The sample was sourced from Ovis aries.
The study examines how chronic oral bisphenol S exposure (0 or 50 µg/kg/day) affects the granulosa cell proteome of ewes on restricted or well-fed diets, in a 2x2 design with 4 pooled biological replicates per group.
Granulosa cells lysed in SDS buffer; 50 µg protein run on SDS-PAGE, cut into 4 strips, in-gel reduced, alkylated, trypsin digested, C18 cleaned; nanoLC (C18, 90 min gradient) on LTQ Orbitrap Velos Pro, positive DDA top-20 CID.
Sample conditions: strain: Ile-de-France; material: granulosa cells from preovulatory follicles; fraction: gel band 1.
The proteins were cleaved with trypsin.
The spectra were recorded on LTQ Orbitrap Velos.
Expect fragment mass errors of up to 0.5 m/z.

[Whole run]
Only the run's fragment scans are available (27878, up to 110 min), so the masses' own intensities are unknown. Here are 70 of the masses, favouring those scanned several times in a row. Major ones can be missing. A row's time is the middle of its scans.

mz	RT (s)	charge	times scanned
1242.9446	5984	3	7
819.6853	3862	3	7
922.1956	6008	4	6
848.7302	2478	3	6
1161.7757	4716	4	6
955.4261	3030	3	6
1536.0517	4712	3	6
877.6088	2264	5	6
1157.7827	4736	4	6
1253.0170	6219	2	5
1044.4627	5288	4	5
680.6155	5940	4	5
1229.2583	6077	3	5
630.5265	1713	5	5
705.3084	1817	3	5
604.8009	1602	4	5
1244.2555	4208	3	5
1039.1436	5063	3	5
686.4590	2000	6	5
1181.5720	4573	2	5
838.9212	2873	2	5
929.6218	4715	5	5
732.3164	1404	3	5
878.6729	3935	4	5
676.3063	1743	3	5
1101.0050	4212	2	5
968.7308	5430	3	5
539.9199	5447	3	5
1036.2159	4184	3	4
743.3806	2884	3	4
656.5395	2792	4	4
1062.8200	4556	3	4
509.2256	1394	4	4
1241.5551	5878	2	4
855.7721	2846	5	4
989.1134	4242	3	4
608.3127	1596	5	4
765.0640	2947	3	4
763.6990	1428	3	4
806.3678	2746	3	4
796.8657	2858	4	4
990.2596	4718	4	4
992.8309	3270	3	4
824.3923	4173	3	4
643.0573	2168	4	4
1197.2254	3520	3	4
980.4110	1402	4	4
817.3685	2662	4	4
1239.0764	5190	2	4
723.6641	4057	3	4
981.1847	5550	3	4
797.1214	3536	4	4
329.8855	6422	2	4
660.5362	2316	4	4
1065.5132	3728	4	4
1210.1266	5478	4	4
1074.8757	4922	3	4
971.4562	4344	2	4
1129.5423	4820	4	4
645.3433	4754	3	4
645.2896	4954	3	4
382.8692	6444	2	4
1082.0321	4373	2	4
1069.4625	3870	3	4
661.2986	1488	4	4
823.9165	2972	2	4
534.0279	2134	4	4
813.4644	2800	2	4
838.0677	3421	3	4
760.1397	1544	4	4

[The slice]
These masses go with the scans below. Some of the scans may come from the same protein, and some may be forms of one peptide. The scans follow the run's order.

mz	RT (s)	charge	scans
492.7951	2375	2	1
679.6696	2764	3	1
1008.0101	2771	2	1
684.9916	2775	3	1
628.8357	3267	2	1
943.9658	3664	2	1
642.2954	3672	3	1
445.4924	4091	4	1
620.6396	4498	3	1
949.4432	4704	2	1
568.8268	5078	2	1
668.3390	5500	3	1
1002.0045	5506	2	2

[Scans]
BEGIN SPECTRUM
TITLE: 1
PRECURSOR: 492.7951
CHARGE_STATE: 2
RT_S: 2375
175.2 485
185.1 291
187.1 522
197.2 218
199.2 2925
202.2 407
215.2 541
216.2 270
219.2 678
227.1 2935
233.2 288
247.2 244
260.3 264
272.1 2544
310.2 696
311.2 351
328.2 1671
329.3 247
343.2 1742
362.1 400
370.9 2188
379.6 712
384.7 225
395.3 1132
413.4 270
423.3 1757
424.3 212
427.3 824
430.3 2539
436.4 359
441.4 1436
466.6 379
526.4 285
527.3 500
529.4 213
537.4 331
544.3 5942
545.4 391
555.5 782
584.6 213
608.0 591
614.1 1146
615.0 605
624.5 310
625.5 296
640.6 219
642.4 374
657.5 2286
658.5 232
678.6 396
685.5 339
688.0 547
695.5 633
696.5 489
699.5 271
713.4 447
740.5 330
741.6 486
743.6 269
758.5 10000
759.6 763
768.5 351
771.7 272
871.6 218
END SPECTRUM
Leading candidate: LLTLNSAPR
Conf.: 0.99
Assigned peaks:
175.2,y1
199.2,a2
227.1,b2
272.1,y2
310.2,b3-H2O
328.2,b3
343.2,y3
370.9,y7-H2O++
423.3,b4-H2O
424.3,b4-H2O iso1
427.3,y8-H2O++
430.3,y4
441.4,b4
526.4,y5-H2O
537.4,b5-H2O
544.3,y5
545.4,y5 iso1
555.5,b5
642.4,b6
657.5,y6
658.5,y6 iso1
695.5,b7-H2O
713.4,b7
740.5,y7-H2O
758.5,y7
759.6,y7 iso1
871.6,y8

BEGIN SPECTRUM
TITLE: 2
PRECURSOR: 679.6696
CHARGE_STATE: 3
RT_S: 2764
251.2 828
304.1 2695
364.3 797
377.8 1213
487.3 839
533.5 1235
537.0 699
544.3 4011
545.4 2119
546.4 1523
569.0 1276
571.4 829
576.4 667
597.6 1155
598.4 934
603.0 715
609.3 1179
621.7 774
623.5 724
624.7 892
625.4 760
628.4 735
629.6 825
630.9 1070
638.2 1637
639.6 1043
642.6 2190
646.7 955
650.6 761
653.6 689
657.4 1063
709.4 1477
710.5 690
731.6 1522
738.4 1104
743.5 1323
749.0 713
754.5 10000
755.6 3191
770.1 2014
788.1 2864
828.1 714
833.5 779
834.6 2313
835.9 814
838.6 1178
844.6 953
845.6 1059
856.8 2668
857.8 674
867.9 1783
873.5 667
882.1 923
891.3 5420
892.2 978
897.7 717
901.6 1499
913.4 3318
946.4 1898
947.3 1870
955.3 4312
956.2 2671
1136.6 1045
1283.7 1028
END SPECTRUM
Leading candidate: no confident match

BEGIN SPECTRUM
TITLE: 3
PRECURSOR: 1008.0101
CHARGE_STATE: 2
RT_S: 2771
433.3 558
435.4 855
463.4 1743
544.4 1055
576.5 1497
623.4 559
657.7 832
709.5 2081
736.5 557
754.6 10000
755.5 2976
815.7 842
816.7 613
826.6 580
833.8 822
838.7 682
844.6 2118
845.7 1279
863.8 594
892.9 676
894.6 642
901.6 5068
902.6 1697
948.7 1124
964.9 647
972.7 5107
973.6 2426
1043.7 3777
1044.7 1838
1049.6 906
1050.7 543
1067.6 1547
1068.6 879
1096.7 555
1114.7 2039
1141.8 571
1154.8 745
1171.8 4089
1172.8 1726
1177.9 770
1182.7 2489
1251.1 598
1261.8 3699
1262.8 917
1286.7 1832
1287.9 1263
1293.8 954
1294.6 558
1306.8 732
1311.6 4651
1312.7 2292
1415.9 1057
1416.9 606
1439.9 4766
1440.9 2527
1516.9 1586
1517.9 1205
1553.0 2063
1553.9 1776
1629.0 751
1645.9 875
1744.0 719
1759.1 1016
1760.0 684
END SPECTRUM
Leading candidate: KQLETEDQAAFPLGGASPR
Conf.: 0.99
Assigned peaks:
544.4,y6
657.7,y7
754.6,y8
755.5,y8 iso1
826.6,b7-H2O
844.6,b7
845.7,b7 iso1
901.6,y9
902.6,y9 iso1
972.7,y10
973.6,y10 iso1
1043.7,y11
1044.7,y11 iso1
1096.7,b10-H2O
1114.7,b10
1154.8,y12-NH3
1171.8,y12
1172.8,y12 iso1
1261.8,b11
1262.8,b11 iso1
1286.7,y13
1287.9,y13 iso1
1415.9,y14
1416.9,y14 iso1
1516.9,y15
1517.9,y15 iso1
1645.9,y16
1744.0,b17
1759.1,y17
1760.0,y17 iso1

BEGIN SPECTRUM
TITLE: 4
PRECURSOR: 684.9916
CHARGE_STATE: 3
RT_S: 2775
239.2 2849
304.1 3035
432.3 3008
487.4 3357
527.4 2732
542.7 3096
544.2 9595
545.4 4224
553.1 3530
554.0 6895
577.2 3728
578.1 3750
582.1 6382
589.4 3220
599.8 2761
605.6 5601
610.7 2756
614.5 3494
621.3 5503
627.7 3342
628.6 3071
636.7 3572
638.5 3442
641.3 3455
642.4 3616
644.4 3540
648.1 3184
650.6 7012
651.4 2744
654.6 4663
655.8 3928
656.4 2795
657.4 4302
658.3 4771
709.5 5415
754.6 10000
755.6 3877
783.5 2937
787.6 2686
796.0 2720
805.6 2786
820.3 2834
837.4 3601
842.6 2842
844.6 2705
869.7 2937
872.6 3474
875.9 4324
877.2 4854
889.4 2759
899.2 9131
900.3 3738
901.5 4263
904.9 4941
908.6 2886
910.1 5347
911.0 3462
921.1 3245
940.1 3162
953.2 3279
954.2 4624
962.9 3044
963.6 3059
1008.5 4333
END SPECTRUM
Leading candidate: unassigned

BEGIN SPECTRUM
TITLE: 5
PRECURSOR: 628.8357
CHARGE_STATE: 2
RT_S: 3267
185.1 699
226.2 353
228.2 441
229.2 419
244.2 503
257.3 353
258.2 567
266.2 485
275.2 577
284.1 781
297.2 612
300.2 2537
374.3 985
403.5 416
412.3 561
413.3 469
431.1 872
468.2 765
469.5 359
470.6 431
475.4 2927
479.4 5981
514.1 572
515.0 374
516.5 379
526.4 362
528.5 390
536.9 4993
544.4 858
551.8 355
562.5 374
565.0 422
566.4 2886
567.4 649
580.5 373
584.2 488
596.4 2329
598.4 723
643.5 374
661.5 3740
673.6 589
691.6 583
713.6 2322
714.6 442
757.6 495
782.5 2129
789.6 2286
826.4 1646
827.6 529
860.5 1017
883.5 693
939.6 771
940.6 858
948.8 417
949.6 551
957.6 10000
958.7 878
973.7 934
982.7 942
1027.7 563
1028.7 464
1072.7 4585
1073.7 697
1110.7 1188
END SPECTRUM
Leading candidate: ALDPAQWTVQK
Conf.: 0.99
Assigned peaks:
185.1,b2
257.3,y2-H2O
258.2,y2-NH3
275.2,y2
300.2,b3
374.3,y3
431.1,y7++
468.2,b5
475.4,y4
479.4,y8++
536.9,y9++
596.4,b6
643.5,y5-H2O
661.5,y5
782.5,b7
789.6,y6
860.5,y7
883.5,b8
939.6,y8-H2O
940.6,y8-NH3
957.6,y8
958.7,y8 iso1
982.7,b9
1072.7,y9
1073.7,y9 iso1
1110.7,b10

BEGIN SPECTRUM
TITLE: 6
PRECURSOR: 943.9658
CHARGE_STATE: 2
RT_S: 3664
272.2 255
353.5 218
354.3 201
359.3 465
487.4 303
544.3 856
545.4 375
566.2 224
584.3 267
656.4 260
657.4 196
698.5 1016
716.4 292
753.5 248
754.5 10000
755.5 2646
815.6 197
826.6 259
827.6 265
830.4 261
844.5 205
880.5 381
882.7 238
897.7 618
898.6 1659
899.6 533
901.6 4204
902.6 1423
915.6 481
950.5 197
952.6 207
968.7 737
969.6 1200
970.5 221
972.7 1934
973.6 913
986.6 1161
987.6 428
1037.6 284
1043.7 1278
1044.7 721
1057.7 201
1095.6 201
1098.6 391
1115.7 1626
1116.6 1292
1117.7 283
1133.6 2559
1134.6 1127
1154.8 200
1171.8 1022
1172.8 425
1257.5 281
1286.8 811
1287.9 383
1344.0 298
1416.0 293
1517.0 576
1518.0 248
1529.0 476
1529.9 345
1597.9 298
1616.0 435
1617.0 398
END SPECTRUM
Relative to scan 3, this peptide measures about 128.09 Da lighter. Recurring here: scan 3's y8, y9, y10, y11, y12, y13, y14 and y15. Moved by the same mass: that scan's b7 to 716.4 (b6 here), b10 to 986.6 (b9 here), b11 to 1133.6 (b10 here), b17 to 1616.0 (b16 here).
Leading candidate: QLETEDQAAFPLGGASPR
Conf.: 0.99
Assigned peaks:
272.2,y2
359.3,y3
487.4,y5
544.3,y6
545.4,y6 iso1
584.3,b5-NH3
698.5,b6-H2O
716.4,b6
754.5,y8
755.5,y8 iso1
826.6,b7-H2O
827.6,b7-NH3
844.5,b7
898.6,b8-NH3
899.6,b8-NH3 iso1
901.6,y9
902.6,y9 iso1
915.6,b8
968.7,b9-H2O
969.6,b9-NH3
970.5,b9-NH3 iso1
972.7,y10
973.6,y10 iso1
986.6,b9
987.6,b9 iso1
1043.7,y11
1044.7,y11 iso1
1115.7,b10-H2O
1133.6,b10
1134.6,b10 iso1
1154.8,y12-NH3
1171.8,y12
1172.8,y12 iso1
1286.8,y13
1287.9,y13 iso1
1416.0,y14
1517.0,y15
1518.0,y15 iso1
1597.9,b16-H2O
1616.0,b16
1617.0,b16 iso1

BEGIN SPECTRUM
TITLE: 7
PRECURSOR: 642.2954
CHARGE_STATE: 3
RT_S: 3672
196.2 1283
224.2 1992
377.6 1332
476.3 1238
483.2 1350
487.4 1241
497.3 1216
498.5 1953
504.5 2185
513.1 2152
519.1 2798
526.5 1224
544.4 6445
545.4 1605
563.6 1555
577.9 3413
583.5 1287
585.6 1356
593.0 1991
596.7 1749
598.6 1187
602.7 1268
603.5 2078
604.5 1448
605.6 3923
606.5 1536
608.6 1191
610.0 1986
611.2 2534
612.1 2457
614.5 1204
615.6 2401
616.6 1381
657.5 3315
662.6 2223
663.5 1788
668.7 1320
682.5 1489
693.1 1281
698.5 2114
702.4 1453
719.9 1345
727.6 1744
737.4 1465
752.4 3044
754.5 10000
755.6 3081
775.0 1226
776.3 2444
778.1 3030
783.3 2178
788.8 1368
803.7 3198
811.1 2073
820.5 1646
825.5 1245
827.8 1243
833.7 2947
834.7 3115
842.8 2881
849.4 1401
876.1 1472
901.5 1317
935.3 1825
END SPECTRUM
Compared with scan 6, this peptide measures about 37.95 Da heavier. The peaks in common include that scan's y5, y6, y8 and y9.
Leading candidate: QLETEDQAAFPLGGASPR with a calcium ion in place of two protons (+37.947 Da) (unlocalised)
Conf.: 0.90
Assigned peaks:
224.2,b2-H2O
487.4,y5
544.4,y6
545.4,y6 iso1
583.5,b5-H2O
657.5,y7
719.9,b13++
727.6,y14++
737.4,b6-NH3 or y8-NH3
754.5,y8
755.6,y8 iso1
778.1,y15++
842.8,y16++
876.1,b17++
901.5,y9

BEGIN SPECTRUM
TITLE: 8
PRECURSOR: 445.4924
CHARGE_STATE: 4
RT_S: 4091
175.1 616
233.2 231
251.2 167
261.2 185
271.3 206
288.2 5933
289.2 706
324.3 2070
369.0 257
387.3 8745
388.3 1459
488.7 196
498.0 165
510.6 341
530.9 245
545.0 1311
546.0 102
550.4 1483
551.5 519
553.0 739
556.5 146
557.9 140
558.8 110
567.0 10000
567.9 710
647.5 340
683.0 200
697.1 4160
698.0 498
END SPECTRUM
Leading candidate: unassigned

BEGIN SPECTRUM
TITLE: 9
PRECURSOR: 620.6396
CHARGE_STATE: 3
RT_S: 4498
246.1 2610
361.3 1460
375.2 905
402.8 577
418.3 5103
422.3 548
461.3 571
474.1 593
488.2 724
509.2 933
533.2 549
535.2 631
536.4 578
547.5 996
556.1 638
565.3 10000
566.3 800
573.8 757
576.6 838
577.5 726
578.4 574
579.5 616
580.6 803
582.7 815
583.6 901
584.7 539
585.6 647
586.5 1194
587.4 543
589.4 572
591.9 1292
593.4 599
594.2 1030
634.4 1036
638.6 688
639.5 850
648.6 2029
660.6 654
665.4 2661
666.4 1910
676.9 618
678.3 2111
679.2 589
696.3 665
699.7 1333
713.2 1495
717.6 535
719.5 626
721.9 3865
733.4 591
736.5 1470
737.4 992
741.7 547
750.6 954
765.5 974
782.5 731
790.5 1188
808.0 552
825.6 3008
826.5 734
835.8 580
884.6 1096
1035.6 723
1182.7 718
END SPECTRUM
Leading candidate: FHATGYISSAFLFGDAR
Conf.: 0.99
Assigned peaks:
246.1,y2
361.3,y3
418.3,y4
509.2,b10-H2O++
565.3,y5
566.3,y5 iso1
591.9,b11++
639.5,b12-H2O++
648.6,b12++
678.3,y6
679.2,y6 iso1
713.2,b13-H2O++
721.9,b13++
750.6,b14++
790.5,b7
808.0,b15++
825.6,y7
826.5,y7 iso1
1035.6,b10
1182.7,b11

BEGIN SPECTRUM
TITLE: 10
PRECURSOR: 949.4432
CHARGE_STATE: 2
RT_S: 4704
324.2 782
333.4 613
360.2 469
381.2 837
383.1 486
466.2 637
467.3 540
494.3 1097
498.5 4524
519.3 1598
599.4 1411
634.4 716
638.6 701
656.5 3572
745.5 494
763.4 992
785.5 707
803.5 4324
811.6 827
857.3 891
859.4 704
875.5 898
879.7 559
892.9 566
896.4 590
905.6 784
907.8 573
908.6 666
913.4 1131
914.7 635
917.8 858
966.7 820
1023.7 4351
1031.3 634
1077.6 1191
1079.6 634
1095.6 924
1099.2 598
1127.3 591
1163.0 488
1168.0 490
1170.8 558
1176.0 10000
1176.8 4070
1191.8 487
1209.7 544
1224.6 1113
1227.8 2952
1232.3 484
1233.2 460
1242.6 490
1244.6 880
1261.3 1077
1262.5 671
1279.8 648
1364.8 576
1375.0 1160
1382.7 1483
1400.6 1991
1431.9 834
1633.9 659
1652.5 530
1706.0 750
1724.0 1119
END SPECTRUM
Leading candidate: YTDSGFGM[Oxidation]GYFGTPLIR
Conf.: 0.99
Assigned peaks:
467.3,b4
498.5,y4
599.4,y5
638.6,y6-H2O
656.5,y6
785.5,y7-H2O
803.5,y7
857.3,b8-H2O
875.5,b8
966.7,y8
1023.7,y9
1077.6,b10-H2O
1095.6,b10
1170.8,y10
1209.7,y11-H2O
1224.6,b11-H2O
1227.8,y11
1242.6,b11
1375.0,y12
1382.7,b13-H2O
1400.6,b13
1431.9,y13
1633.9,y15
1724.0,b16

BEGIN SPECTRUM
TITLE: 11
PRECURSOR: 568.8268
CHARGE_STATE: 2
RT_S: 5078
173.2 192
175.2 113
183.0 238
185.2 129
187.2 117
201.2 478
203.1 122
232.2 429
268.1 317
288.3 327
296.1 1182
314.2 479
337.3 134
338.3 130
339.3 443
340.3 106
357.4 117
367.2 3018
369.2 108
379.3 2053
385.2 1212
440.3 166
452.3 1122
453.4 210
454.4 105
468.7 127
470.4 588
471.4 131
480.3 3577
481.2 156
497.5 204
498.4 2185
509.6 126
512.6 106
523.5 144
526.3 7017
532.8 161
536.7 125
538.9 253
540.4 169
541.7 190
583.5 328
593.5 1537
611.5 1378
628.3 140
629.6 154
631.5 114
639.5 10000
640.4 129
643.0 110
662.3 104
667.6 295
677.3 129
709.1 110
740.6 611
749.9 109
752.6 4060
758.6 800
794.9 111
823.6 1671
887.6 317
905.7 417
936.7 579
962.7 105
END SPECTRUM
Leading candidate: EALAIIFFGR
Conf.: 0.99
Assigned peaks:
183.0,b2-H2O
201.2,b2
232.2,y2
296.1,b3-H2O
314.2,b3
367.2,b4-H2O
379.3,y3
385.2,b4
470.4,a5
480.3,b5-H2O
481.2,b5-H2O iso1
498.4,b5
526.3,y4
583.5,a6
593.5,b6-H2O
611.5,b6
639.5,y5
640.4,y5 iso1
740.6,b7-H2O
752.6,y6
758.6,b7
823.6,y7
887.6,b8-H2O
905.7,b8
936.7,y8

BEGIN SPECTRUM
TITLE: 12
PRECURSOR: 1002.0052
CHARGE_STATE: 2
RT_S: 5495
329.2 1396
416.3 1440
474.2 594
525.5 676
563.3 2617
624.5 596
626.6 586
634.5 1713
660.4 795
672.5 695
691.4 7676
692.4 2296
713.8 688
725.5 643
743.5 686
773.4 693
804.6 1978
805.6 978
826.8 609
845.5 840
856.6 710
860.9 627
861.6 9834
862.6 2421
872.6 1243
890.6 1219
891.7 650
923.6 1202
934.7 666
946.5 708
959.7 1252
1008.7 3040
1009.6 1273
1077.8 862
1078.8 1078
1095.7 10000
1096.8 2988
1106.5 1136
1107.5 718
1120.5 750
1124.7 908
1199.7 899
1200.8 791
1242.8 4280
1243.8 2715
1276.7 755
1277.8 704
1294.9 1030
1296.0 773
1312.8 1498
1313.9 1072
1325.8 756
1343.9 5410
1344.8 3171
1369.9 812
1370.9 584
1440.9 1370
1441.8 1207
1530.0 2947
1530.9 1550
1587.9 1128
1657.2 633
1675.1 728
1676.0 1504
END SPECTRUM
Leading candidate: VSSSLWTFSFGLGAFSGPR
Conf.: 0.99
Assigned peaks:
329.2,y3
416.3,y4
563.3,y5
634.5,y6
660.4,b6
672.5,y13++
691.4,y7
692.4,y7 iso1
743.5,b7-H2O
804.6,y8
805.6,y8 iso1
856.6,y16-H2O++
861.6,y9
862.6,y9 iso1
890.6,b8-H2O
891.7,b8-H2O iso1
1008.7,y10
1009.6,y10 iso1
1077.8,y11-H2O
1095.7,y11
1096.8,y11 iso1
1124.7,b10-H2O
1199.7,b11
1200.8,b11 iso1
1242.8,y12
1243.8,y12 iso1
1294.9,b12-H2O
1296.0,b12-H2O iso1
1312.8,b12
1313.9,b12 iso1
1325.8,y13-H2O
1343.9,y13
1344.8,y13 iso1
1369.9,b13
1370.9,b13 iso1
1440.9,b14
1441.8,b14 iso1
1530.0,y14
1530.9,y14 iso1
1587.9,b15
1675.1,b16

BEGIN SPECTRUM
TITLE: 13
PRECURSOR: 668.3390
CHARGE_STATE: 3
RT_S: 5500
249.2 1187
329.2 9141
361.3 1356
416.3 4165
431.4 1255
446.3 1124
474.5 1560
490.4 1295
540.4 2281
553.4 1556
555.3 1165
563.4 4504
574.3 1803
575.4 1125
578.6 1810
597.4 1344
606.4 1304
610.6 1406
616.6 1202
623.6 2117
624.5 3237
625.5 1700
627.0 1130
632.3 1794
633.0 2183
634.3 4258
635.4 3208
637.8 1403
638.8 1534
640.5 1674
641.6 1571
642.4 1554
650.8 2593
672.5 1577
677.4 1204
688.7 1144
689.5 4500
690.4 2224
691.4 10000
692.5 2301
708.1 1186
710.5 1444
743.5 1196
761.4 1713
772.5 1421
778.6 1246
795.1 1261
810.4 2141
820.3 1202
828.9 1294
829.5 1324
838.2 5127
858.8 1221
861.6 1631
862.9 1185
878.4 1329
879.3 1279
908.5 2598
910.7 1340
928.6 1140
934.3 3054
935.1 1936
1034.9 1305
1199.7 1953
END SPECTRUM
The same neutral mass as scan 12, at another charge and at about the same time. Shared peaks include that scan's b11, y3, y4, y5, y6, y7, y9 and y13++.
Leading candidate: VSSSLWTFSFGLGAFSGPR
Conf.: 0.99
Assigned peaks:
329.2,y3
361.3,b4
416.3,y4
431.4,y9++
474.5,b5
563.4,y5
634.3,y6
672.5,y13++
691.4,y7
692.5,y7 iso1
761.4,b7
838.2,b16++
861.6,y9
908.5,b8
1199.7,b11

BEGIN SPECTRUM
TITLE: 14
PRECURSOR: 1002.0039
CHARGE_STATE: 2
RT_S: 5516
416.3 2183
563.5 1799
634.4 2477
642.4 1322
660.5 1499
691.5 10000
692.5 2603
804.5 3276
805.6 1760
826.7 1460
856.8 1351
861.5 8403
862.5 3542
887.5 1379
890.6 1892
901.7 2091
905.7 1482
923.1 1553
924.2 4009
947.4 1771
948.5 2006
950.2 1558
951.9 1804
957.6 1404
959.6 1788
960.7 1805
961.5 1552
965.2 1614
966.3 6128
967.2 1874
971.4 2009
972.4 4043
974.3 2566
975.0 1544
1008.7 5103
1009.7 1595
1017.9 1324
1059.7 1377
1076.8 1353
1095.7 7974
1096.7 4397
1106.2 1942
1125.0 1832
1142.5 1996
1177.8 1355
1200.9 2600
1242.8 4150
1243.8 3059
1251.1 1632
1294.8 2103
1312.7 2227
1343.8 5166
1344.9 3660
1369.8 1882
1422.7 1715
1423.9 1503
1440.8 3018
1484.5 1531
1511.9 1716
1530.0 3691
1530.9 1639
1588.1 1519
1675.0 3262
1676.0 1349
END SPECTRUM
Same neutral mass as scan 13, at another charge and at about the same time. Shared peaks include scan 13's y4, y5, y6, y7 and y9.
Leading candidate: VSSSLWTFSFGLGAFSGPR
Conf.: 0.99
Assigned peaks:
416.3,y4
563.5,y5
634.4,y6
642.4,b6-H2O
660.5,b6
691.5,y7
692.5,y7 iso1
804.5,y8
805.6,y8 iso1
861.5,y9
862.5,y9 iso1
890.6,b8-H2O
1008.7,y10
1009.7,y10 iso1
1095.7,y11
1096.7,y11 iso1
1142.5,b10
1242.8,y12
1243.8,y12 iso1
1294.8,b12-H2O
1312.7,b12
1343.8,y13
1344.9,y13 iso1
1369.8,b13
1422.7,b14-H2O
1423.9,b14-H2O iso1
1440.8,b14
1511.9,y14-H2O
1530.0,y14
1530.9,y14 iso1
1588.1,b15
1675.0,b16
1676.0,b16 iso1

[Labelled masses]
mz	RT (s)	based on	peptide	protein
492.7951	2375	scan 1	LLTLNSAPR	Amine oxidase (A0A835ZWH6)
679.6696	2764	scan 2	no label	-
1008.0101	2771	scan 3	KQLETEDQAAFPLGGASPR	Amine oxidase (A0A835ZWH6)
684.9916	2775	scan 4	no label	-
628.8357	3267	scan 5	ALDPAQWTVQK	Amine oxidase (A0A835ZWH6)
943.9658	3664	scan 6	QLETEDQAAFPLGGASPR	Amine oxidase (A0A835ZWH6)
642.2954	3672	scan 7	QLETEDQAAFPLGGASPR with a calcium ion in place of two protons (+37.947 Da) (unlocalised)	Amine oxidase (A0A835ZWH6)
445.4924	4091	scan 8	no label	-
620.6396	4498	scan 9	FHATGYISSAFLFGDAR	Amine oxidase (A0A835ZWH6)
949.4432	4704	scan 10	YTDSGFGM[Oxidation]GYFGTPLIR	Amine oxidase (A0A835ZWH6)
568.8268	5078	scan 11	EALAIIFFGR	Amine oxidase (A0A835ZWH6)
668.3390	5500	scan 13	VSSSLWTFSFGLGAFSGPR	Amine oxidase (A0A835ZWH6)
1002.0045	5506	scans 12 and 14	VSSSLWTFSFGLGAFSGPR	Amine oxidase (A0A835ZWH6)

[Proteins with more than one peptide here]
- Scans 1, 3, 5, 6, 7, 9, 10, 11, 12, 13 and 14: 8 peptides of Amine oxidase (JEQ12_002713, A0A835ZWH6). These scans cover residues 436-445, 521-529, 566-576, 643-661, 697-713, 802-818 and 880-898 of its 1076 residues.